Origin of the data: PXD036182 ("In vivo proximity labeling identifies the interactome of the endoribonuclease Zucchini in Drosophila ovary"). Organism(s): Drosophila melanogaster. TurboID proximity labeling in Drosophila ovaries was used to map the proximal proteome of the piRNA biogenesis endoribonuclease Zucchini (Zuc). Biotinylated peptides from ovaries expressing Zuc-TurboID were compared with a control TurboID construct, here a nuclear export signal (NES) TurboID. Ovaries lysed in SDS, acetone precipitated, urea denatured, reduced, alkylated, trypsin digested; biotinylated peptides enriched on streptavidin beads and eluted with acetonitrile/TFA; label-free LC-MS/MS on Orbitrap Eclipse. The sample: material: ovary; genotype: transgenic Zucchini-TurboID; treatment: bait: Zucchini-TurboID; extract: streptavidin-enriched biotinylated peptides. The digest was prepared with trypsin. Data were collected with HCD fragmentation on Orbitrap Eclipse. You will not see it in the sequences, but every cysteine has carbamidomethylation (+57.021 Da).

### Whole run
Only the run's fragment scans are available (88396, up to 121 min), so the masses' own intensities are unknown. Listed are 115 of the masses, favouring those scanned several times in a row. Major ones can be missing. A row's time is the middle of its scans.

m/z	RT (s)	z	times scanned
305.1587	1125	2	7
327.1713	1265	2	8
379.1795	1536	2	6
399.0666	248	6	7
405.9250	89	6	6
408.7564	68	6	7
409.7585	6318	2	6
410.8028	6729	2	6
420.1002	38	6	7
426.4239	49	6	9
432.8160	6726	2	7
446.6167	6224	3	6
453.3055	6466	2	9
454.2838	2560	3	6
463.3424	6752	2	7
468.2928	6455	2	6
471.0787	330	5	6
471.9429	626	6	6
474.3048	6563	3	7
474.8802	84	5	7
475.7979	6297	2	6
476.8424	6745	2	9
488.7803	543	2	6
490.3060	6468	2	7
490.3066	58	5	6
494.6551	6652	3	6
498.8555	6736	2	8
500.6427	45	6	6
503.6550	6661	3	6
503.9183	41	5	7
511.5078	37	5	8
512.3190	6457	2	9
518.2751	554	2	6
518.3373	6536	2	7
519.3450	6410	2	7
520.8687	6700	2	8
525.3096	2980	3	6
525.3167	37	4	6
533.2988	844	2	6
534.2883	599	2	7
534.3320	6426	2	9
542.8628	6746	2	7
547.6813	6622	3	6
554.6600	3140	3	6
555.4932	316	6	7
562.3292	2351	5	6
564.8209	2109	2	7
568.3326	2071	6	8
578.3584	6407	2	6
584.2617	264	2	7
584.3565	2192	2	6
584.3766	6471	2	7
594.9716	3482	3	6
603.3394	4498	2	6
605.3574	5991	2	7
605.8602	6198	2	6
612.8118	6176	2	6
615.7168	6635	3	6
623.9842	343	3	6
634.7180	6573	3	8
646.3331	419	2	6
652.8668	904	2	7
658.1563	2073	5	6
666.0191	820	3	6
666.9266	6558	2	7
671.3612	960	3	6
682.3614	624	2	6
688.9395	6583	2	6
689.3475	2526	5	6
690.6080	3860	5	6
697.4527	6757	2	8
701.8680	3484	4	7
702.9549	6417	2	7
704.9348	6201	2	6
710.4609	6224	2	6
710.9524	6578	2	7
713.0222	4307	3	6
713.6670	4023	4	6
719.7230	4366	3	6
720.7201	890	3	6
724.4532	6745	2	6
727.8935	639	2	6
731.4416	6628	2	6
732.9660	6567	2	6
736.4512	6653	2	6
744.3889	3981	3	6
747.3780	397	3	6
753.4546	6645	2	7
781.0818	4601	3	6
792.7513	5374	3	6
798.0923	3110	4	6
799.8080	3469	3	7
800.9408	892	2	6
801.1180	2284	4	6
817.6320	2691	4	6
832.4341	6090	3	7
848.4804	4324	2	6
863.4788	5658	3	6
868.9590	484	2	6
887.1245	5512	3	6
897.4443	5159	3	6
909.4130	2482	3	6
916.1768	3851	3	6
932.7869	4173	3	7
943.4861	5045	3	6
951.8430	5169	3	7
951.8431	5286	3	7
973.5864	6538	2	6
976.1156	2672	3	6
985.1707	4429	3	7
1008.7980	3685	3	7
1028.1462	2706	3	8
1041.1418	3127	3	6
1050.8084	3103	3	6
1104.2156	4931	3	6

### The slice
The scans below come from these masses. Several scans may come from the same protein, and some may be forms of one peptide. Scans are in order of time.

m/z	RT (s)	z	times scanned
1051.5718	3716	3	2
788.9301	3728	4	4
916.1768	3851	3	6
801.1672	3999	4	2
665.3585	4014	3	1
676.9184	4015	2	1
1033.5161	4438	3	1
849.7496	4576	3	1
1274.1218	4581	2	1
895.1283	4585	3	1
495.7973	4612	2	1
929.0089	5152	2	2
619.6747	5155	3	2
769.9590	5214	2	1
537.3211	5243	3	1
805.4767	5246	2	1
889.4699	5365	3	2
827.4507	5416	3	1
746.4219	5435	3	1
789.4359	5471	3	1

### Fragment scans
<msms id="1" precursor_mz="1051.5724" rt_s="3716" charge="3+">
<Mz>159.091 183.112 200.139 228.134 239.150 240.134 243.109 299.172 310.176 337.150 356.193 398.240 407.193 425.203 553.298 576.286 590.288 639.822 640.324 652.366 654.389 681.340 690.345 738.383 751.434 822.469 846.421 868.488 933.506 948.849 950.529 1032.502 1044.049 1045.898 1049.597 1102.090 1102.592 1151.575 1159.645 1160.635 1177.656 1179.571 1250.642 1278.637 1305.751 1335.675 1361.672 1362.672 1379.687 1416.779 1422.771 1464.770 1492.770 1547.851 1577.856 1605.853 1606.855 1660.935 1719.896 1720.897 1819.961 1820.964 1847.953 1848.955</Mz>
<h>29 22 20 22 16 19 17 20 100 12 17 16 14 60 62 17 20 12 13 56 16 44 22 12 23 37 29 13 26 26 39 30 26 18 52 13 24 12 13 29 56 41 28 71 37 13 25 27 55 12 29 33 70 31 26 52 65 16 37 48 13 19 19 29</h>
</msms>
Sequence: SAFGNVNRWFVTILNQKQVQAVVKDYK, confident
Source protein: Elongation factor 1-gamma (eEF1gamma, Q9NJH0)
Fragment ions: {"159.091": "imm W", "200.139": "int LN-CO", "228.134": "int LN", "243.109": "int NQ", "299.172": "int VQA", "310.176": "y2", "356.193": "int LNQ", "398.240": "int VQAV", "407.193": "y3-H2O", "425.203": "y3", "553.298": "y4", "590.288": "b10(2+)", "639.822": "b11(2+)", "640.324": "b11(2+) 13C", "652.366": "y5", "681.340": "b12-H2O(2+)", "690.345": "b12(2+)", "751.434": "y6", "822.469": "y7", "846.421": "b8", "933.506": "y8-NH3", "950.529": "y8", "1032.502": "b9", "1044.049": "b18-NH3(2+)", "1045.898": "prec-NH3(3+)", "1049.597": "y9", "1102.090": "b19(2+)", "1102.592": "b19(2+) 13C", "1151.575": "a10", "1159.645": "y10-H2O", "1160.635": "y10-NH3", "1177.656": "y10", "1179.571": "b10", "1250.642": "a11", "1278.637": "b11", "1305.751": "y11", "1361.672": "b12-H2O", "1362.672": "b12-H2O 13C", "1379.687": "b12", "1416.779": "y12-NH3", "1464.770": "a13", "1492.770": "b13", "1547.851": "y13", "1577.856": "a14", "1605.853": "b14", "1606.855": "b14 13C", "1660.935": "y14", "1719.896": "b15", "1720.897": "b15 13C", "1819.961": "a16", "1820.964": "a16 13C", "1847.953": "b16", "1848.955": "b16 13C"}

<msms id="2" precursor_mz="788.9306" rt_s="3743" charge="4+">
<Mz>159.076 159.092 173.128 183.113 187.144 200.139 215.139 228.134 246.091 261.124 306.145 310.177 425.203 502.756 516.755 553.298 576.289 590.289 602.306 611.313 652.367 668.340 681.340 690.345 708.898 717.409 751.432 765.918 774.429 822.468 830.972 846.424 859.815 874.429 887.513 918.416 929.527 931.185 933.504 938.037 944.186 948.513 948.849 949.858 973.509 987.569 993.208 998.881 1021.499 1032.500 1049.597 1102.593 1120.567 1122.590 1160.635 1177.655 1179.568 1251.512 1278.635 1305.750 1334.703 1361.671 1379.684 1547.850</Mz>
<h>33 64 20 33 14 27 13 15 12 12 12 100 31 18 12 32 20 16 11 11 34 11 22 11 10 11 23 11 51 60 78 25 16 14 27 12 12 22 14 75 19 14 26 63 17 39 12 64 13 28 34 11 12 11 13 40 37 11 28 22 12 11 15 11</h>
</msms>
Same neutral mass as scan 1, at another charge and at about the same time. The peaks in common include scan 1's y4, y5, y6, y7, y9, y10, y11 and y13.
Sequence: SAFGNVNRWFVTILNQKQVQAVVKDYK, confident
Source protein: Elongation factor 1-gamma (eEF1gamma, Q9NJH0)
Fragment ions: {"159.076": "b2", "159.092": "imm W", "187.144": "int TI-CO", "200.139": "int LN-CO", "215.139": "int TI", "228.134": "int LN", "306.145": "b3", "310.177": "y2", "425.203": "y3", "516.755": "b9(2+)", "553.298": "y4", "590.289": "b10(2+)", "652.367": "y5", "681.340": "b12-H2O(2+)", "690.345": "b12(2+)", "708.898": "y12-NH3(2+)", "717.409": "y12(2+)", "751.432": "y6", "765.918": "y13-NH3(2+)", "774.429": "y13(2+)", "822.468": "y7", "830.972": "y14(2+)", "846.424": "b8", "859.815": "y21(3+)", "887.513": "y15(2+)", "929.527": "y16-NH3(2+)", "933.504": "y8-NH3", "938.037": "y16(2+)", "948.513": "b25(3+)", "948.849": "b25(3+) 13C", "949.858": "y24(3+)", "987.569": "y17(2+)", "998.881": "y25(3+)", "1032.500": "b9", "1049.597": "y9", "1160.635": "y10-NH3", "1177.655": "y10", "1179.568": "b10", "1278.635": "b11", "1305.750": "y11", "1361.671": "b12-H2O", "1379.684": "b12", "1547.850": "y13"}

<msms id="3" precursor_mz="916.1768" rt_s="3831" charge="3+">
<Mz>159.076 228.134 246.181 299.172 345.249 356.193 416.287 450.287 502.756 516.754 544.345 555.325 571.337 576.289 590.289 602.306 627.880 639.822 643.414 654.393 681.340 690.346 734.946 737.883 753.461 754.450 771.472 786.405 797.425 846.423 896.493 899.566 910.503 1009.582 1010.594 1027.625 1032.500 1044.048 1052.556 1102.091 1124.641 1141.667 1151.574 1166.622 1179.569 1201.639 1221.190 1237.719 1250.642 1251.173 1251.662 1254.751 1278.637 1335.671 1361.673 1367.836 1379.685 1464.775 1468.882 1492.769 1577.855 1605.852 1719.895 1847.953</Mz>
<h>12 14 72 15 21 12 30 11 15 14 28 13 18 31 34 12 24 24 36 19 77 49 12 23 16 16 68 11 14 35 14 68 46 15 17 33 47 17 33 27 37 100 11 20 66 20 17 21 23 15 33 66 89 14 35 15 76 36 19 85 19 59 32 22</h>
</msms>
Compared with scan 2, the neutral mass is about 406.18 Da lighter. Shared peaks include that scan's b8, b9, b9(2+), b10, b10(2+), b11, b12 and b12(2+). Shifted by that mass: scan 2's y5 to 246.181 (y2 here), y6 to 345.249 (y3 here), y7 to 416.287 (y4 here), y9 to 643.414 (y6 here), y10 to 771.472 (y7 here).
Sequence: SAFGNVNRWFVTILNQKQVQAVVK, confident
Source protein: Elongation factor 1-gamma (eEF1gamma, Q9NJH0)
Fragment ions: {"159.076": "b2", "228.134": "int LN", "246.181": "y2", "299.172": "int VQA", "345.249": "y3", "356.193": "int LNQ", "416.287": "y4", "450.287": "y8(2+)", "516.754": "b9(2+)", "544.345": "y5", "571.337": "y10(2+)", "590.289": "b10(2+)", "627.880": "y11(2+)", "639.822": "b11(2+)", "643.414": "y6", "681.340": "b12-H2O(2+)", "690.346": "b12(2+)", "734.946": "y13(2+)", "737.883": "b13-H2O(2+)", "754.450": "y7-NH3", "771.472": "y7", "846.423": "b8", "899.566": "y8", "910.503": "prec-NH3(3+)", "1010.594": "y9-NH3", "1027.625": "y9", "1032.500": "b9", "1044.048": "b18-NH3(2+)", "1052.556": "b18(2+)", "1102.091": "b19(2+)", "1124.641": "y10-NH3", "1141.667": "y10", "1151.574": "a10", "1179.569": "b10", "1201.639": "b21(2+)", "1221.190": "y21(2+)", "1237.719": "y11-NH3", "1250.642": "a11", "1251.173": "b22(2+)", "1254.751": "y11", "1278.637": "b11", "1361.673": "b12-H2O", "1367.836": "y12", "1379.685": "b12", "1464.775": "a13", "1468.882": "y13", "1492.769": "b13", "1577.855": "a14", "1605.852": "b14", "1719.895": "b15", "1847.953": "b16"}

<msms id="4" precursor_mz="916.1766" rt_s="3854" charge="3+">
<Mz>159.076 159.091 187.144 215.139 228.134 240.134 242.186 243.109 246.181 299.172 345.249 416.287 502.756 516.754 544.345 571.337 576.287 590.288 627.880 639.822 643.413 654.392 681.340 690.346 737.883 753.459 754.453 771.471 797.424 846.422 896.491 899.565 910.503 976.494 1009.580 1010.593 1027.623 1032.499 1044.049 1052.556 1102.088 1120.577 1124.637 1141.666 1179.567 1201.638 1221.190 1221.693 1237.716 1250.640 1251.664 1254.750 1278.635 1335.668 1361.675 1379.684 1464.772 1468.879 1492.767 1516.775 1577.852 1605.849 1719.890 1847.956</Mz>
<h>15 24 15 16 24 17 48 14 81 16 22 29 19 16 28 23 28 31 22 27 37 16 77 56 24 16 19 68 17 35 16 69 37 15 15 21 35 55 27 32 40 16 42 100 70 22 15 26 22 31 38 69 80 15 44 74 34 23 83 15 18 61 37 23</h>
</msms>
Same precursor as scan 3 and at about the same time. Shared peaks include that scan's y8, y9, y10, y10(2+), y11, y11(2+), y13 and y21(2+).
Sequence: SAFGNVNRWFVTILNQKQVQAVVK, confident
Source protein: Elongation factor 1-gamma (eEF1gamma, Q9NJH0)
Fragment ions: {"159.076": "b2", "159.091": "imm W", "187.144": "int TI-CO", "215.139": "int TI", "228.134": "int LN", "243.109": "int NQ", "246.181": "y2", "299.172": "int VQA", "345.249": "y3", "416.287": "y4", "516.754": "b9(2+)", "544.345": "y5", "571.337": "y10(2+)", "590.288": "b10(2+)", "627.880": "y11(2+)", "639.822": "b11(2+)", "643.413": "y6", "681.340": "b12-H2O(2+)", "690.346": "b12(2+)", "737.883": "b13-H2O(2+)", "771.471": "y7", "846.422": "b8", "899.565": "y8", "910.503": "prec-NH3(3+)", "1010.593": "y9-NH3", "1027.623": "y9", "1032.499": "b9", "1044.049": "b18-NH3(2+)", "1052.556": "b18(2+)", "1102.088": "b19(2+)", "1124.637": "y10-NH3", "1141.666": "y10", "1179.567": "b10", "1201.638": "b21(2+)", "1221.190": "y21(2+)", "1221.693": "y21(2+) 13C", "1237.716": "y11-NH3", "1250.640": "a11", "1254.750": "y11", "1278.635": "b11", "1361.675": "b12-H2O", "1379.684": "b12", "1464.772": "a13", "1468.879": "y13", "1492.767": "b13", "1577.852": "a14", "1605.849": "b14", "1719.890": "b15", "1847.956": "b16"}

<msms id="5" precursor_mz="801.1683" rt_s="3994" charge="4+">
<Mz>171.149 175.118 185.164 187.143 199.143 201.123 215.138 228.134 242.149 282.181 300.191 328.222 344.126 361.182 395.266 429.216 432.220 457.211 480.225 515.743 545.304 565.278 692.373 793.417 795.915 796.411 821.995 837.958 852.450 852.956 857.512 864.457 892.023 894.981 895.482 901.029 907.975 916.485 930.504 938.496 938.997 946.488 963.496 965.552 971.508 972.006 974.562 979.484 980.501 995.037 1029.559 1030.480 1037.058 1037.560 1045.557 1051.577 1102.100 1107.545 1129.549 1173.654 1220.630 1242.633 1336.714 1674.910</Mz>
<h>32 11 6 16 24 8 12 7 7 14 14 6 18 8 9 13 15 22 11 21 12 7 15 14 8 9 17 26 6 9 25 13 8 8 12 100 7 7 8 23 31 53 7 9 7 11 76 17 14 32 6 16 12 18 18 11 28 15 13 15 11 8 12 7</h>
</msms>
Sequence: NSTAKQEAEAVLQQLNQKLQDATFLAGER, confident
Source protein: Elongation factor 1-gamma (eEF1gamma, Q9NJH0)
Fragment ions: {"175.118": "y1", "242.149": "int LAG", "361.182": "y3", "432.220": "y4", "480.225": "b9(2+)", "515.743": "b10(2+)", "545.304": "y5", "565.278": "b11(2+)", "692.373": "y6", "793.417": "y7", "795.915": "y14(2+)", "796.411": "y14(2+) 13C", "852.450": "y15(2+)", "852.956": "y15(2+) 13C", "864.457": "y8", "907.975": "y16-NH3(2+)", "916.485": "y16(2+)", "971.508": "y17-H2O(2+)", "972.006": "y17-NH3(2+)", "979.484": "y9", "1030.480": "b10", "1037.058": "y18(2+)", "1037.560": "y18(2+) 13C", "1107.545": "y10", "1129.549": "b11", "1220.630": "y11", "1242.633": "b12"}

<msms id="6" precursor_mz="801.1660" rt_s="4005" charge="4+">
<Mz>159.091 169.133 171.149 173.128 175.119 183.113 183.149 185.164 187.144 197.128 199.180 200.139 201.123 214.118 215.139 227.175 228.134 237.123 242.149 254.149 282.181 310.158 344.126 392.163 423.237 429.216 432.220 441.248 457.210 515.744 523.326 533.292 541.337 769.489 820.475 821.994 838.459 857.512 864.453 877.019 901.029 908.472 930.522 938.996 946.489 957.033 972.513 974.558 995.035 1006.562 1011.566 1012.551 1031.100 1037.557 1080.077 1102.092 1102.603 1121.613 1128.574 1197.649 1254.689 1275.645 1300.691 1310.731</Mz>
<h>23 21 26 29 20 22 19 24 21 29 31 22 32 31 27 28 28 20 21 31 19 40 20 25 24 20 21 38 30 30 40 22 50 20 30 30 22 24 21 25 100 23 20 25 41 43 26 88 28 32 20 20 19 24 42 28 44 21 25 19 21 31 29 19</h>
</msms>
Same precursor as scan 5 and at about the same time. Shared peaks include that scan's b10(2+), y1, y4 and y8.
Sequence: NSTAKQEAEAVLQQLNQKLQDATFLAGER, possible
Source protein: Elongation factor 1-gamma (eEF1gamma, Q9NJH0), if the peptide is right
Fragment ions: {"175.119": "y1", "432.220": "y4", "515.744": "b10(2+)", "864.453": "y8"}

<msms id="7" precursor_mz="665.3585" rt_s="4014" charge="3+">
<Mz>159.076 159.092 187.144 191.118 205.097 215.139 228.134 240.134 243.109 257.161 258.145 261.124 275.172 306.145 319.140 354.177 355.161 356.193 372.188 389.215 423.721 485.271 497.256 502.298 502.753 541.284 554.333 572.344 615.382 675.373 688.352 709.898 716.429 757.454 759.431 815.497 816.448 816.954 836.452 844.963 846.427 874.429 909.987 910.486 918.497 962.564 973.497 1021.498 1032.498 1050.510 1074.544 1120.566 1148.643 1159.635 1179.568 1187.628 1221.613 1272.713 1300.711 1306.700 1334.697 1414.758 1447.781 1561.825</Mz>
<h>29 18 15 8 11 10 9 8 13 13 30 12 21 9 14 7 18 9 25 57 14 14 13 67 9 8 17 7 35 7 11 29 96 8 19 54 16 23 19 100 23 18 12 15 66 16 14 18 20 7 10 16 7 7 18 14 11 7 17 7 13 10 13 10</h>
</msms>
Relative to scan 4, this peptide measures about 752.45 Da lighter. Recurring here: that scan's b2, b8, b9 and b10. Shifted by that mass, divided by the ion's charge: that scan's y9 to 275.172 (y2 here), y10 to 389.215 (y3 here), y11 to 502.298 (y4 here), y13 to 716.429 (y6 here), y21(2+) to 844.963 (y14(2+) here).
Sequence: SAFGNVNRWFVTILNQK, confident
Source protein: Elongation factor 1-gamma (eEF1gamma, Q9NJH0)
Fragment ions: {"159.076": "b2", "159.092": "imm W", "187.144": "int TI-CO", "205.097": "int FG", "215.139": "int TI", "228.134": "int LN", "243.109": "int NQ", "257.161": "y2-H2O", "258.145": "y2-NH3", "275.172": "y2", "306.145": "b3", "319.140": "int FGN", "356.193": "int LNQ", "372.188": "y3-NH3", "389.215": "y3", "485.271": "y4-NH3", "502.298": "y4", "615.382": "y5", "709.898": "y11(2+)", "716.429": "y6", "759.431": "y12(2+)", "815.497": "y7", "816.448": "y13(2+)", "816.954": "y13(2+) 13C", "836.452": "y14-NH3(2+)", "844.963": "y14(2+)", "846.427": "b8", "909.987": "y15-NH3(2+)", "910.486": "y15-NH3(2+) 13C", "918.497": "y15(2+)", "962.564": "y8", "1032.498": "b9", "1148.643": "y9", "1179.568": "b10"}

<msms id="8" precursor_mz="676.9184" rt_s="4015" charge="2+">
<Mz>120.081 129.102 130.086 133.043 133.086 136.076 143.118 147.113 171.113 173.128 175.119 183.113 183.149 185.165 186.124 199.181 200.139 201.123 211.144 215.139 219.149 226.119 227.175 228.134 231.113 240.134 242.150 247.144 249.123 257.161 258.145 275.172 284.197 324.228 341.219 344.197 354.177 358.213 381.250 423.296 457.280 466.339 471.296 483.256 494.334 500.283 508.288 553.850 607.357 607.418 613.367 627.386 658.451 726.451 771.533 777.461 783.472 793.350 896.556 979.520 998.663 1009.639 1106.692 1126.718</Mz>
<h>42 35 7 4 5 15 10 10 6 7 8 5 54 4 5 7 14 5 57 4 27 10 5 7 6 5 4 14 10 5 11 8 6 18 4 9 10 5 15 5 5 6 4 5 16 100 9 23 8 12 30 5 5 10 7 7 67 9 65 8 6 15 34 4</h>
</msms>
Sequence: VFPLLGILPQQK, confident
Source protein: Elongation factor 1-gamma (eEF1gamma, Q9NJH0)
Fragment ions: {"120.081": "imm F", "129.102": "y1-H2O", "130.086": "y1-NH3", "143.118": "int LG-CO", "147.113": "y1", "171.113": "int LG", "183.149": "int PL-CO", "199.181": "int LL-CO", "211.144": "int PL", "219.149": "a2", "226.119": "int PQ", "227.175": "int LL", "247.144": "b2", "257.161": "y2-H2O", "258.145": "y2-NH3", "275.172": "y2", "284.197": "int LLG", "324.228": "int PLL", "344.197": "b3", "354.177": "int PQQ", "358.213": "int FPL", "381.250": "int PLLG", "457.280": "b4", "471.296": "int FPLL", "483.256": "y4-NH3", "494.334": "int PLLGI", "500.283": "y4", "553.850": "y10(2+)", "607.418": "int PLLGIL", "613.367": "y5", "627.386": "b6", "726.451": "y6", "783.472": "y7", "896.556": "y8", "1009.639": "y9", "1106.692": "y10"}

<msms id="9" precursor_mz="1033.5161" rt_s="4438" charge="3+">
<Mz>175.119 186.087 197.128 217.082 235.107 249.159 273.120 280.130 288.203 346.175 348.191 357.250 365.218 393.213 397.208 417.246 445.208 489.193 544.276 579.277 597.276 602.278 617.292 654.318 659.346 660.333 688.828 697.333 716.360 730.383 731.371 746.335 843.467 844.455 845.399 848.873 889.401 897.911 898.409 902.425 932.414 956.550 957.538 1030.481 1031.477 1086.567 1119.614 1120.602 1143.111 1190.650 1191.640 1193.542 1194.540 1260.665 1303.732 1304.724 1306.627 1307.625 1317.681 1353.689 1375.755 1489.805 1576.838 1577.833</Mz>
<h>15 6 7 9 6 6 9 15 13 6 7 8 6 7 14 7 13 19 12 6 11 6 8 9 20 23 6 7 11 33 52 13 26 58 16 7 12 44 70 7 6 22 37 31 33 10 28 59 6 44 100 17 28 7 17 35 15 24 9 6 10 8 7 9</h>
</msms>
Sequence: VPAFETAEGQYLSESNAIAYLLANEQ(deam)LR, probable
Source protein: Elongation factor 1-gamma (eEF1gamma, Q9NJH0)
Fragment ions: {"175.119": "y1", "186.087": "int GQ", "197.128": "b2", "217.082": "int SE", "235.107": "int AY", "273.120": "int SNA", "288.203": "y2", "348.191": "int IAY", "417.246": "y3", "445.208": "int PAFE", "544.276": "b5", "617.292": "int PAFETA", "660.333": "y5", "716.360": "b7", "731.371": "y6", "844.455": "y7", "845.399": "b8", "902.425": "b9", "957.538": "y8", "1030.481": "b10", "1031.477": "b10 13C", "1120.602": "y9", "1191.640": "y10", "1193.542": "b11", "1304.724": "y11", "1306.627": "b12", "1375.755": "y12", "1489.805": "y13", "1576.838": "y14", "1577.833": "y14 13C"}

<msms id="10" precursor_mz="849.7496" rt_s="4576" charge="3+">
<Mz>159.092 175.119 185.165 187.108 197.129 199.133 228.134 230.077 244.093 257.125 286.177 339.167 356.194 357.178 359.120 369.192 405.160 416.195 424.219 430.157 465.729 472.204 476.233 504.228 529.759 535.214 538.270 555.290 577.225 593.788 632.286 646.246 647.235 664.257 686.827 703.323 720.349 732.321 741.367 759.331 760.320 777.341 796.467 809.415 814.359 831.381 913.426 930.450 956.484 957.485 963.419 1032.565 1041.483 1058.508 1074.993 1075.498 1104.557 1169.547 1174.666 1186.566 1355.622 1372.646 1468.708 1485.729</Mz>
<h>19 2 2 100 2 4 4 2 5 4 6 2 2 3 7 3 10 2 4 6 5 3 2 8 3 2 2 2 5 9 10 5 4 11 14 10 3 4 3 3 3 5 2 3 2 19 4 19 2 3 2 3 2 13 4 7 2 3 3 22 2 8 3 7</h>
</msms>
Sequence: CPFVQAQVQQWISFADNEIVPA, confident
Source protein: Elongation factor 1-gamma (eEF1gamma, Q9NJH0)
Fragment ions: {"159.092": "imm W", "187.108": "y2", "197.129": "int VP", "228.134": "int VQ", "230.077": "int DN", "244.093": "int NE", "257.125": "int QQ", "286.177": "y3", "339.167": "int NEI-H2O", "356.194": "int QVQ", "357.178": "int NEI", "359.120": "int DNE", "405.160": "b3", "430.157": "int ADNE", "472.204": "int DNEI", "476.233": "a4", "504.228": "b4", "632.286": "b5", "703.323": "b6", "814.359": "b7-NH3", "831.381": "b7", "913.426": "b8-NH3", "930.450": "b8", "1041.483": "b9-NH3", "1058.508": "b9", "1169.547": "b10-NH3", "1186.566": "b10", "1355.622": "b11-NH3", "1372.646": "b11", "1468.708": "b12-NH3", "1485.729": "b12"}

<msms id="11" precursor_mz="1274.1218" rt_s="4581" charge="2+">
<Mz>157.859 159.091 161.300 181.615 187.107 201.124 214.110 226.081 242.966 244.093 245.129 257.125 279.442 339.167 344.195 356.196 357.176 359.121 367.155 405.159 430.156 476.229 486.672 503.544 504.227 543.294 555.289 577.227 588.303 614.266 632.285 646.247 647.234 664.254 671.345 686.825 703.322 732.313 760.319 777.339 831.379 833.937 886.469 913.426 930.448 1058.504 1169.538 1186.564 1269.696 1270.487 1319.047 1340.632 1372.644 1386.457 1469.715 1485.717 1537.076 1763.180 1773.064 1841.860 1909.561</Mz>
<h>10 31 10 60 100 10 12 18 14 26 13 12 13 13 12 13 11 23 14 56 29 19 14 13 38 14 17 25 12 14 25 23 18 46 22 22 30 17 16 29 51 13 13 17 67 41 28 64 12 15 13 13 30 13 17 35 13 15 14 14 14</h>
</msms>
Same neutral mass as scan 10, at another charge and at about the same time. Recurring here: scan 10's b6, b7, b8, b9, b10, b11, b12 and y2.
Sequence: CPFVQAQVQQWISFADNEIVPA, confident
Source protein: Elongation factor 1-gamma (eEF1gamma, Q9NJH0)
Fragment ions: {"159.091": "imm W", "187.107": "y2", "201.124": "int IS", "226.081": "int NE-H2O", "244.093": "int NE", "245.129": "int PF", "257.125": "int QQ", "339.167": "int NEI-H2O", "344.195": "int PFV", "357.176": "int NEI", "359.121": "int DNE", "405.159": "b3", "430.156": "int ADNE", "476.229": "a4", "504.227": "b4", "543.294": "int PFVQA", "632.285": "b5", "671.345": "int PFVQAQ", "703.322": "b6", "831.379": "b7", "913.426": "b8-NH3", "930.448": "b8", "1058.504": "b9", "1169.538": "b10-NH3", "1186.564": "b10", "1372.644": "b11", "1485.717": "b12"}

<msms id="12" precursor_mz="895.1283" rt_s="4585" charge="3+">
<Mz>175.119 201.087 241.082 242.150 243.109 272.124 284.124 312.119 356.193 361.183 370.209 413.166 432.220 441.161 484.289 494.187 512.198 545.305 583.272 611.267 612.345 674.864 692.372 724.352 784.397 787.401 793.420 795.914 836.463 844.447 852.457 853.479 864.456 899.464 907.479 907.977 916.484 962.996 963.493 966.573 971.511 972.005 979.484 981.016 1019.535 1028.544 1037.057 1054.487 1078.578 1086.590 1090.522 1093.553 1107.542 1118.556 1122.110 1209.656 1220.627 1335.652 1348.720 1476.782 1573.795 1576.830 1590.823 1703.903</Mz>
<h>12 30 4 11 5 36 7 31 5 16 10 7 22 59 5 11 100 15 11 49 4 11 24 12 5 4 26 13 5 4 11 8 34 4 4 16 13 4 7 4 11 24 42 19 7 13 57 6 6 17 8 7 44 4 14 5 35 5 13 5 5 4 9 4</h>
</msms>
Relative to scan 5, the neutral mass is about 518.28 Da lighter. The peaks in common include that scan's y8, y9, y10, y11, y14(2+), y15(2+), y16(2+) and y18(2+). Moved by the same mass: that scan's b10 to 512.198 (b5 here), b11 to 611.267 (b6 here), b12 to 724.352 (b7 here).
Sequence: (pyro)-QEAEAVLQQLNQKLQDATFLAGER, confident
Source protein: Elongation factor 1-gamma (eEF1gamma, Q9NJH0)
Fragment ions: {"175.119": "y1", "201.087": "int EA", "241.082": "b2", "242.150": "int LQ", "243.109": "int NQ", "272.124": "int AEA", "284.124": "a3", "312.119": "b3", "356.193": "int QLN", "361.183": "y3", "370.209": "int LQQ", "413.166": "a4", "432.220": "y4", "441.161": "b4", "484.289": "int LNQK", "494.187": "b5-H2O", "512.198": "b5", "545.305": "y5", "583.272": "a6", "611.267": "b6", "674.864": "y12(2+)", "692.372": "y6", "724.352": "b7", "787.401": "y14-NH3(2+)", "793.420": "y7", "795.914": "y14(2+)", "852.457": "y15(2+)", "864.456": "y8", "907.479": "y16-H2O(2+)", "907.977": "y16-NH3(2+)", "916.484": "y16(2+)", "971.511": "y17-H2O(2+)", "972.005": "y17-NH3(2+)", "979.484": "y9", "1028.544": "y18-NH3(2+)", "1037.057": "y18(2+)", "1086.590": "y19(2+)", "1090.522": "y10-NH3", "1093.553": "b10", "1107.542": "y10", "1122.110": "y20(2+)", "1220.627": "y11", "1335.652": "b12", "1348.720": "y12", "1476.782": "y13", "1573.795": "y14-NH3", "1576.830": "b14", "1590.823": "y14", "1703.903": "y15"}

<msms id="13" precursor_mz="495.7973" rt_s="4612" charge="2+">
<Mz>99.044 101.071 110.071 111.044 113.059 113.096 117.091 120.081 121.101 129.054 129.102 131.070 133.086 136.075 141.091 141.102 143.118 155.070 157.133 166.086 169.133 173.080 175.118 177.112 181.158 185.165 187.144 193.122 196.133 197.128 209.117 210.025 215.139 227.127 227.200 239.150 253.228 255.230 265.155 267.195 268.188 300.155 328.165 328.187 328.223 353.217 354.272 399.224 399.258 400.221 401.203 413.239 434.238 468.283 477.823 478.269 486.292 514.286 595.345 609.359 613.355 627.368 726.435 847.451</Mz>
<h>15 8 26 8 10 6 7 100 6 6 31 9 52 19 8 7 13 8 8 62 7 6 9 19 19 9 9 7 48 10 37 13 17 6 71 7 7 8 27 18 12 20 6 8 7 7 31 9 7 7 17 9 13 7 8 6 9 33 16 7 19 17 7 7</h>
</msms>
Sequence: ITLADIVVF, confident
Source protein: Elongation factor 1-gamma (eEF1gamma, Q9NJH0)
Fragment ions: {"120.081": "imm F", "166.086": "y1", "187.144": "a2", "197.128": "b2-H2O", "215.139": "b2", "265.155": "y2", "300.155": "int LAD", "328.187": "int DIV", "328.223": "b3", "399.224": "int ADIV", "399.258": "b4", "401.203": "int TLAD", "413.239": "int LADI", "486.292": "a5", "514.286": "b5", "609.359": "b6-H2O", "627.368": "b6", "726.435": "b7"}

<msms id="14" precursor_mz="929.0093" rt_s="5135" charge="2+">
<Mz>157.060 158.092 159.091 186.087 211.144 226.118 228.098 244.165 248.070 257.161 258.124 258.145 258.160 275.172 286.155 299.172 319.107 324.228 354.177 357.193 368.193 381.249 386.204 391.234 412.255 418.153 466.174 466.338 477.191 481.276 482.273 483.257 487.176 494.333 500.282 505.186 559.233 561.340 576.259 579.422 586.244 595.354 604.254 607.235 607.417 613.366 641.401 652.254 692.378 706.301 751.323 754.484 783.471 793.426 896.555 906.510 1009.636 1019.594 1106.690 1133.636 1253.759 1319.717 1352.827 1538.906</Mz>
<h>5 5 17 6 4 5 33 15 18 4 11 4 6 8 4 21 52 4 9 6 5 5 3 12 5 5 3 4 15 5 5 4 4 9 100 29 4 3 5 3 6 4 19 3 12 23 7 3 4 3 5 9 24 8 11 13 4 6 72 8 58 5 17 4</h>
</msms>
Against scan 8, this peptide measures about 504.18 Da heavier. Shared peaks include that scan's y2, y4, y5, y7, y8, y9 and y10. Moved by the same mass: scan 8's b2 to 751.323 (b6 here).
Sequence: SCAWVFPLLGILPQQK, confident
Source protein: Elongation factor 1-gamma (eEF1gamma, Q9NJH0)
Fragment ions: {"159.091": "imm W", "211.144": "int PL", "226.118": "int PQ", "248.070": "b2", "257.161": "y2-H2O", "258.124": "int AW", "258.145": "y2-NH3", "258.160": "int WV-CO", "275.172": "y2", "286.155": "int WV", "319.107": "b3", "324.228": "int PLL", "354.177": "int PQQ", "357.193": "int AWV", "381.249": "int PLLG", "386.204": "y3-NH3", "418.153": "int CAW", "477.191": "a4", "482.273": "y4-H2O", "483.257": "y4-NH3", "487.176": "b4-H2O", "494.333": "int PLLGI", "500.282": "y4", "505.186": "b4", "576.259": "a5", "586.244": "b5-H2O", "604.254": "b5", "607.417": "int PLLGIL", "613.366": "y5", "751.323": "b6", "783.471": "y7", "896.555": "y8", "1009.636": "y9", "1106.690": "y10", "1253.759": "y11", "1352.827": "y12", "1538.906": "y13"}

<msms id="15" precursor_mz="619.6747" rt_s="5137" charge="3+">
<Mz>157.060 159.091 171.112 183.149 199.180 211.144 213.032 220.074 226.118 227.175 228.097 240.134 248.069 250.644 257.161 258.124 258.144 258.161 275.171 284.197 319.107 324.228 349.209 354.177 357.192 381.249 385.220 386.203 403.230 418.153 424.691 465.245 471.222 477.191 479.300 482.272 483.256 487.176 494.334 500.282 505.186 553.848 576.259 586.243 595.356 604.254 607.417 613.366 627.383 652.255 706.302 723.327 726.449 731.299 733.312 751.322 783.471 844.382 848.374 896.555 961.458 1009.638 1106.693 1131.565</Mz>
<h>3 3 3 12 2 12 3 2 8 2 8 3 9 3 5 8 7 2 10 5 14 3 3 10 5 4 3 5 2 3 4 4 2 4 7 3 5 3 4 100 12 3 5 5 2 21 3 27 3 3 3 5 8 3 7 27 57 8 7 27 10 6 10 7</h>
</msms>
Same neutral mass as scan 14, in a different charge state and at about the same time. Shared peaks include that scan's b6, y2, y4, y5, y7, y8, y9 and y10.
Sequence: SCAWVFPLLGILPQQK, confident
Source protein: Elongation factor 1-gamma (eEF1gamma, Q9NJH0)
Fragment ions: {"159.091": "imm W", "171.112": "int LG", "183.149": "int PL-CO", "199.180": "int LL-CO", "211.144": "int PL", "220.074": "a2", "226.118": "int PQ", "227.175": "int LL", "248.069": "b2", "250.644": "y4(2+)", "257.161": "y2-H2O", "258.124": "int AW", "258.144": "y2-NH3", "275.171": "y2", "284.197": "int LLG", "319.107": "b3", "324.228": "int PLL", "354.177": "int PQQ", "357.192": "int AWV", "381.249": "int PLLG", "385.220": "y3-H2O", "386.203": "y3-NH3", "403.230": "y3", "418.153": "int CAW", "477.191": "a4", "482.272": "y4-H2O", "483.256": "y4-NH3", "487.176": "b4-H2O", "494.334": "int PLLGI", "500.282": "y4", "505.186": "b4", "553.848": "y10(2+)", "576.259": "a5", "586.243": "b5-H2O", "604.254": "b5", "607.417": "int PLLGIL", "613.366": "y5", "627.383": "y11(2+)", "723.327": "a6", "726.449": "y6", "733.312": "b6-H2O", "751.322": "b6", "783.471": "y7", "848.374": "b7", "896.555": "y8", "961.458": "b8", "1009.638": "y9", "1106.693": "y10", "1131.565": "b10"}

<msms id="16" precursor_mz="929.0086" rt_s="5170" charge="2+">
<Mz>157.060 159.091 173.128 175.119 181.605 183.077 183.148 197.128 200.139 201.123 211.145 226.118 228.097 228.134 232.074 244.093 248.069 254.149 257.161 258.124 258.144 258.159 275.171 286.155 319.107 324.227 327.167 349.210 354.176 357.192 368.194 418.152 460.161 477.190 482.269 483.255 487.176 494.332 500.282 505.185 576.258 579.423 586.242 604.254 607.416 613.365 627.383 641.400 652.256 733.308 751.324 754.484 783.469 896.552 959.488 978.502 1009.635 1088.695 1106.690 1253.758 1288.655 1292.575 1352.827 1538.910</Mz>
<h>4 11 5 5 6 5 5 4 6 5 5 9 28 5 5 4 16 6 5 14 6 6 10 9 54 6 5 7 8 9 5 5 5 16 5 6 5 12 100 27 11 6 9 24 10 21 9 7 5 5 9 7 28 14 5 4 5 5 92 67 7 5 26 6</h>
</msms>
The same neutral mass as scan 15, at another charge. The peaks in common include scan 15's y2, y4, y5, y7, y8, y9, y10 and y11(2+).
Sequence: SCAWVFPLLGILPQQK, confident
Source protein: Elongation factor 1-gamma (eEF1gamma, Q9NJH0)
Fragment ions: {"159.091": "imm W", "183.148": "int PL-CO", "211.145": "int PL", "226.118": "int PQ", "232.074": "int CA", "248.069": "b2", "257.161": "y2-H2O", "258.124": "int AW", "258.144": "y2-NH3", "258.159": "int WV-CO", "275.171": "y2", "286.155": "int WV", "319.107": "b3", "324.227": "int PLL", "354.176": "int PQQ", "357.192": "int AWV", "418.152": "int CAW", "477.190": "a4", "482.269": "y4-H2O", "483.255": "y4-NH3", "487.176": "b4-H2O", "494.332": "int PLLGI", "500.282": "y4", "505.185": "b4", "576.258": "a5", "586.242": "b5-H2O", "604.254": "b5", "607.416": "int PLLGIL", "613.365": "y5", "627.383": "y11(2+)", "733.308": "b6-H2O", "751.324": "b6", "783.469": "y7", "896.552": "y8", "1009.635": "y9", "1106.690": "y10", "1253.758": "y11", "1352.827": "y12", "1538.910": "y13"}

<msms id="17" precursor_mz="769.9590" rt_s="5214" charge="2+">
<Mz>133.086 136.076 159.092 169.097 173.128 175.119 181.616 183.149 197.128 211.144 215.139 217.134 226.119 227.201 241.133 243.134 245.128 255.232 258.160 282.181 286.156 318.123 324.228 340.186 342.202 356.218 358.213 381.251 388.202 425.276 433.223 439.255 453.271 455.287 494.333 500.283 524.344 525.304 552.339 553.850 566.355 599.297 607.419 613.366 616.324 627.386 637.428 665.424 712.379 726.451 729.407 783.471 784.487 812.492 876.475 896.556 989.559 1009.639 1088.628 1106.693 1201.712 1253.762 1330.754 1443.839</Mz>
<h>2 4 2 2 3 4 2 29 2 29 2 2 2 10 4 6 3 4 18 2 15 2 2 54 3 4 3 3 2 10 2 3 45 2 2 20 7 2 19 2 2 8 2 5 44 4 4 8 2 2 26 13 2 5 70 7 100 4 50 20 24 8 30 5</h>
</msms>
Relative to scan 8, this peptide measures about 186.08 Da heavier. The peaks in common include that scan's y4, y5, y6, y7, y8, y9, y10 and y10(2+). Moved by the same mass: scan 8's b2 to 433.223 (b3 here).
Sequence: WVFPLLGILPQQK, confident
Source protein: Elongation factor 1-gamma (eEF1gamma, Q9NJH0)
Fragment ions: {"159.092": "imm W", "258.160": "a2", "286.156": "b2", "433.223": "b3", "500.283": "y4", "553.850": "y10(2+)", "613.366": "y5", "627.386": "y11(2+)", "726.451": "y6", "783.471": "y7", "896.556": "y8", "1009.639": "y9", "1106.693": "y10", "1253.762": "y11"}

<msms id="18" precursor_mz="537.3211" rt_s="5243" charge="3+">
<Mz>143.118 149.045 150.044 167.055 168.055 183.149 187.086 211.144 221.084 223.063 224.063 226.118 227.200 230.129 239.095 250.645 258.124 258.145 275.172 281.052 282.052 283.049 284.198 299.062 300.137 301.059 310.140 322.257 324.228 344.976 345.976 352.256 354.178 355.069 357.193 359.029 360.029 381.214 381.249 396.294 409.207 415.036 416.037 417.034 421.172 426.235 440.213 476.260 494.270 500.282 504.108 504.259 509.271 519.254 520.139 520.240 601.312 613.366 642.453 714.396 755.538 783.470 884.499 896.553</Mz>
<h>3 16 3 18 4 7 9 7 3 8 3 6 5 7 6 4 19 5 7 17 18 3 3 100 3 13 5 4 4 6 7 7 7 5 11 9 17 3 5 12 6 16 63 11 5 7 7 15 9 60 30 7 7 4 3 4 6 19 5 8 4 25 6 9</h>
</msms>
Compared with scan 17, the neutral mass is about 71.04 Da heavier. Shared peaks include scan 17's y4, y5, y7 and y8. Shifted by that mass: that scan's b2 to 357.193 (b3 here), b3 to 504.259 (b4 here).
Sequence: AWVFPLLGILPQQK, confident
Source protein: Elongation factor 1-gamma (eEF1gamma, Q9NJH0)
Fragment ions: {"230.129": "a2", "250.645": "y4(2+)", "258.124": "b2", "258.145": "y2-NH3", "275.172": "y2", "284.198": "int LLG", "324.228": "int PLL", "354.178": "int PQQ", "357.193": "b3", "381.249": "int PLLG", "500.282": "y4", "504.259": "b4", "601.312": "b5", "613.366": "y5", "714.396": "b6", "783.470": "y7", "884.499": "b8", "896.553": "y8"}

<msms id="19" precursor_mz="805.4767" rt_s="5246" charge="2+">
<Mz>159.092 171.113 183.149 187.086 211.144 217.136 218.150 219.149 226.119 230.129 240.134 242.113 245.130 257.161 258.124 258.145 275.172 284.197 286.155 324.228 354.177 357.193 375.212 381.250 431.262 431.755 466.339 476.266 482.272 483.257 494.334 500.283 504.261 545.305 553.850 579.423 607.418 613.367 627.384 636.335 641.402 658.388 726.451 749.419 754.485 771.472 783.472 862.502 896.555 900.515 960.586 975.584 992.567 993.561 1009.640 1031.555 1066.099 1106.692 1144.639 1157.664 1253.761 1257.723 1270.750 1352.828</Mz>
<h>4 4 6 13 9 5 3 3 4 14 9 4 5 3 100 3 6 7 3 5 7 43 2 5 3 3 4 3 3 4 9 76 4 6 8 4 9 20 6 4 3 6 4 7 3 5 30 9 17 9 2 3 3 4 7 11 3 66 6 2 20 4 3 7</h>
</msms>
Same neutral mass as scan 18, in a different charge state and at about the same time. Shared peaks include that scan's b2, b3, b4, y2, y4, y5, y7 and y8.
Sequence: AWVFPLLGILPQQK, confident
Source protein: Elongation factor 1-gamma (eEF1gamma, Q9NJH0)
Fragment ions: {"159.092": "imm W", "171.113": "int LG", "183.149": "int PL-CO", "211.144": "int PL", "226.119": "int PQ", "230.129": "a2", "245.130": "int FP", "257.161": "y2-H2O", "258.124": "b2", "258.145": "y2-NH3", "275.172": "y2", "284.197": "int LLG", "286.155": "int WV", "324.228": "int PLL", "354.177": "int PQQ", "357.193": "b3", "381.250": "int PLLG", "476.266": "a4", "482.272": "y4-H2O", "483.257": "y4-NH3", "494.334": "int PLLGI", "500.283": "y4", "504.261": "b4", "553.850": "y10(2+)", "607.418": "int PLLGIL", "613.367": "y5", "627.384": "y11(2+)", "726.451": "y6", "783.472": "y7", "896.555": "y8", "1009.640": "y9", "1106.692": "y10", "1253.761": "y11", "1352.828": "y12"}

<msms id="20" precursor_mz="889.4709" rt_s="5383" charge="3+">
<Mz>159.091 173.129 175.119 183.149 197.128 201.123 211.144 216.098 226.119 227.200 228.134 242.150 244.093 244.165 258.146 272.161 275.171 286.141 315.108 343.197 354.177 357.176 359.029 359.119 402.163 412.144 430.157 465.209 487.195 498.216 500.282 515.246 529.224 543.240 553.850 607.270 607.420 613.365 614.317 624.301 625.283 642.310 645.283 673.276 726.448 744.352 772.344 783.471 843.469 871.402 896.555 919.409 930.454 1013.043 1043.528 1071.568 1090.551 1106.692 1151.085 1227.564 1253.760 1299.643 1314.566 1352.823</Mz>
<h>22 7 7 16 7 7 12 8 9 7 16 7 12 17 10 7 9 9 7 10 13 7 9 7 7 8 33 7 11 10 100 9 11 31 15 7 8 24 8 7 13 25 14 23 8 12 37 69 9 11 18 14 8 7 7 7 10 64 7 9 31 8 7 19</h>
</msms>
Against scan 14, this peptide measures about 809.39 Da heavier. Shared peaks include scan 14's y2, y4, y5, y7, y8, y10, y11 and y12. Moved by the same mass: scan 14's b4 to 1314.566 (b12 here).
Sequence: ADNEIVPASCAWVFPLLGILPQQK, confident
Source protein: Elongation factor 1-gamma (eEF1gamma, Q9NJH0)
Fragment ions: {"159.091": "imm W", "183.149": "int PL-CO", "197.128": "int VP", "211.144": "int PL", "216.098": "int NE-CO", "226.119": "int PQ", "244.093": "int NE", "258.146": "y2-NH3", "275.171": "y2", "354.177": "int PQQ", "357.176": "int NEI", "359.119": "int DNE", "402.163": "a4", "412.144": "b4-H2O", "430.157": "b4", "487.195": "int PASCA", "500.282": "y4", "515.246": "a5", "543.240": "b5", "553.850": "y10(2+)", "607.420": "int PLLGIL", "613.365": "y5", "614.317": "a6", "624.301": "b6-H2O", "625.283": "b6-NH3", "642.310": "b6", "673.276": "int PASCAW", "726.448": "y6", "783.471": "y7", "896.555": "y8", "1013.043": "y18(2+)", "1106.692": "y10", "1253.760": "y11", "1314.566": "b12", "1352.823": "y12"}

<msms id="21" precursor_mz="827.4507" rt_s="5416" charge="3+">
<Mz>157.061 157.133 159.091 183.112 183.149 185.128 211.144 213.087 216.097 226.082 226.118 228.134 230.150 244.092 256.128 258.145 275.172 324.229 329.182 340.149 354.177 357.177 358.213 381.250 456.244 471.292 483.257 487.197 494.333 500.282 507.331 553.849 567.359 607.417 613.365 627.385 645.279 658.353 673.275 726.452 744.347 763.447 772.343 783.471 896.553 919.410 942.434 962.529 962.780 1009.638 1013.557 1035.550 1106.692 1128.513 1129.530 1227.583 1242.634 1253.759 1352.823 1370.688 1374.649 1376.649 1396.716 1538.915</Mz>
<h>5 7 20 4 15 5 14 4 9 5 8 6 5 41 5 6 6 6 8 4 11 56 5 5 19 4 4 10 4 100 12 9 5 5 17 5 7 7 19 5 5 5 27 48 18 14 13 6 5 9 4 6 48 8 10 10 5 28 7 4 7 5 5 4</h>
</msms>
Compared with scan 20, the neutral mass is about 186.06 Da lighter. The peaks in common include that scan's y5, y6, y7, y8, y10, y10(2+), y11 and y12. Shifted by that mass: scan 20's b4 to 244.092 (b2 here), b5 to 357.177 (b3 here), b6 to 456.244 (b4 here), b12 to 1128.513 (b10 here).
Sequence: NEIVPASCAWVFPLLGILPQQK, confident
Source protein: Elongation factor 1-gamma (eEF1gamma, Q9NJH0)
Fragment ions: {"159.091": "imm W", "183.149": "int PL-CO", "211.144": "int PL", "216.097": "a2", "226.082": "b2-H2O", "226.118": "int PQ", "244.092": "b2", "256.128": "int PAS", "258.145": "y2-NH3", "275.172": "y2", "324.229": "int PLL", "329.182": "a3", "340.149": "b3-NH3", "354.177": "int PQQ", "357.177": "b3", "358.213": "int FPL", "381.250": "int IVPA", "456.244": "b4", "483.257": "y4-NH3", "487.197": "int PASCA", "494.333": "int PLLGI", "500.282": "y4", "553.849": "y10(2+)", "607.417": "int PLLGIL", "613.365": "y5", "627.385": "y11(2+)", "673.275": "int PASCAW", "726.452": "y6", "783.471": "y7", "896.553": "y8", "942.434": "b9", "1009.638": "y9", "1106.692": "y10", "1128.513": "b10", "1227.583": "b11", "1253.759": "y11", "1352.823": "y12", "1374.649": "b12", "1538.915": "y13"}

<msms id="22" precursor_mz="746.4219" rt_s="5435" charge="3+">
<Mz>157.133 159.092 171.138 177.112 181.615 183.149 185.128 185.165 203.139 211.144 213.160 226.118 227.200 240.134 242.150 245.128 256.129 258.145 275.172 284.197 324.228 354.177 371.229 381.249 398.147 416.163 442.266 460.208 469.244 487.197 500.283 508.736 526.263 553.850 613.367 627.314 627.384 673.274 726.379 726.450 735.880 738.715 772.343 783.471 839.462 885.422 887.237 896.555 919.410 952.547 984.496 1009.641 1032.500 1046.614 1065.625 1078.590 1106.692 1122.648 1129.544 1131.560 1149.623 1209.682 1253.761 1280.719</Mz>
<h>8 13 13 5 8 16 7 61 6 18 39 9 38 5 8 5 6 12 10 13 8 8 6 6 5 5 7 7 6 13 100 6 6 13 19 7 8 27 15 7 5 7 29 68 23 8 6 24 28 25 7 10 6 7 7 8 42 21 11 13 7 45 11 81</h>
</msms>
Relative to scan 21, the neutral mass is about 243.09 Da lighter. Shared peaks include scan 21's y6, y7, y8, y9, y10, y10(2+), y11 and y11(2+). Moved by the same mass: scan 21's b4 to 213.160 (b2 here), b10 to 885.422 (b8 here), b11 to 984.496 (b9 here), b12 to 1131.560 (b10 here).
Sequence: IVPASCAWVFPLLGILPQQK, confident
Source protein: Elongation factor 1-gamma (eEF1gamma, Q9NJH0)
Fragment ions: {"159.092": "imm W", "183.149": "int PL-CO", "185.165": "a2", "211.144": "int PL", "213.160": "b2", "226.118": "int PQ", "245.128": "int FP", "256.129": "int PAS", "258.145": "y2-NH3", "275.172": "y2", "284.197": "int LLG", "324.228": "int PLL", "354.177": "int PQQ", "381.249": "b4", "487.197": "int PASCA", "500.283": "y4", "553.850": "y10(2+)", "613.367": "y5", "627.384": "y11(2+)", "673.274": "int PASCAW", "726.450": "y6", "783.471": "y7", "885.422": "b8", "896.555": "y8", "984.496": "b9", "1009.641": "y9", "1106.692": "y10", "1131.560": "b10", "1253.761": "y11"}

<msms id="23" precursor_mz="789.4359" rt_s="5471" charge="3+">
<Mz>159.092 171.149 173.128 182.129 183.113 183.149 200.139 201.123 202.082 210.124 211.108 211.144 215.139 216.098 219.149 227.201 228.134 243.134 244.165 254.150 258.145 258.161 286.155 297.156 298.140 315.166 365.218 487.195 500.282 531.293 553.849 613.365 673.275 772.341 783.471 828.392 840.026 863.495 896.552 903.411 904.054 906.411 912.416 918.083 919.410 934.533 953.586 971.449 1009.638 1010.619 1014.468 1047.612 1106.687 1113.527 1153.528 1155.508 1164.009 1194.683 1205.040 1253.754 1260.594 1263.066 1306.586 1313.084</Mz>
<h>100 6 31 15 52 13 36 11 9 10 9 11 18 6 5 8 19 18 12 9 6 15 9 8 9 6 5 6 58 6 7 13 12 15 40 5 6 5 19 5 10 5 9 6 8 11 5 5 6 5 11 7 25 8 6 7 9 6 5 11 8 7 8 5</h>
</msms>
Compared with scan 21, the neutral mass is about 114.04 Da lighter. Shared peaks include scan 21's y4, y5, y7, y8, y9, y10, y10(2+) and y11. Shifted by that mass: that scan's b3 to 243.134 (b2 here), b9 to 828.392 (b8 here), b10 to 1014.468 (b9 here), b11 to 1113.527 (b10 here), b12 to 1260.594 (b11 here).
Sequence: EIVPASCAWVFPLLGILPQQK, confident
Source protein: Elongation factor 1-gamma (eEF1gamma, Q9NJH0)
Fragment ions: {"159.092": "imm W", "183.149": "int PL-CO", "211.144": "int PL", "215.139": "a2", "243.134": "b2", "258.145": "y2-NH3", "258.161": "int WV-CO", "286.155": "int WV", "487.195": "int PASCA", "500.282": "y4", "553.849": "y10(2+)", "613.365": "y5", "673.275": "int PASCAW", "783.471": "y7", "828.392": "b8", "896.552": "y8", "1009.638": "y9", "1014.468": "b9", "1106.687": "y10", "1113.527": "b10", "1253.754": "y11", "1260.594": "b11"}

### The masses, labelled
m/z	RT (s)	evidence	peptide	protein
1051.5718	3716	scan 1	SAFGNVNRWFVTILNQKQVQAVVKDYK	eEF1gamma
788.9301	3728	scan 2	SAFGNVNRWFVTILNQKQVQAVVKDYK	eEF1gamma
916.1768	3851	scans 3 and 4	SAFGNVNRWFVTILNQKQVQAVVK	eEF1gamma
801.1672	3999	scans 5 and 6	NSTAKQEAEAVLQQLNQKLQDATFLAGER	eEF1gamma
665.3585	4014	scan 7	SAFGNVNRWFVTILNQK	eEF1gamma
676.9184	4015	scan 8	VFPLLGILPQQK	eEF1gamma
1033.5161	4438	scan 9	VPAFETAEGQYLSESNAIAYLLANEQ(deam)LR	eEF1gamma
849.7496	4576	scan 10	CPFVQAQVQQWISFADNEIVPA	eEF1gamma
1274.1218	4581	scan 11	CPFVQAQVQQWISFADNEIVPA	eEF1gamma
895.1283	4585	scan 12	(pyro)-QEAEAVLQQLNQKLQDATFLAGER	eEF1gamma
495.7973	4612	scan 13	ITLADIVVF	eEF1gamma
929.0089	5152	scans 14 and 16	SCAWVFPLLGILPQQK	eEF1gamma
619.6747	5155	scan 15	SCAWVFPLLGILPQQK	eEF1gamma
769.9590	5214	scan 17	WVFPLLGILPQQK	eEF1gamma
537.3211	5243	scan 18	AWVFPLLGILPQQK	eEF1gamma
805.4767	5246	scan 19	AWVFPLLGILPQQK	eEF1gamma
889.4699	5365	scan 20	ADNEIVPASCAWVFPLLGILPQQK	eEF1gamma
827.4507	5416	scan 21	NEIVPASCAWVFPLLGILPQQK	eEF1gamma
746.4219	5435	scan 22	IVPASCAWVFPLLGILPQQK	eEF1gamma
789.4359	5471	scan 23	EIVPASCAWVFPLLGILPQQK	eEF1gamma

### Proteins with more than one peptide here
- Scans 1, 2, 3, 4, 5, 7, 8, 9, 10, 11, 12, 13, 14, 15, 16, 17, 18, 19, 20, 21, 22 and 23: 16 peptides of Elongation factor 1-gamma (eEF1gamma, Q9NJH0). These scans cover residues 55-82, 86-161 and 178-204 of its 431 residues. Scan 6 may belong here too.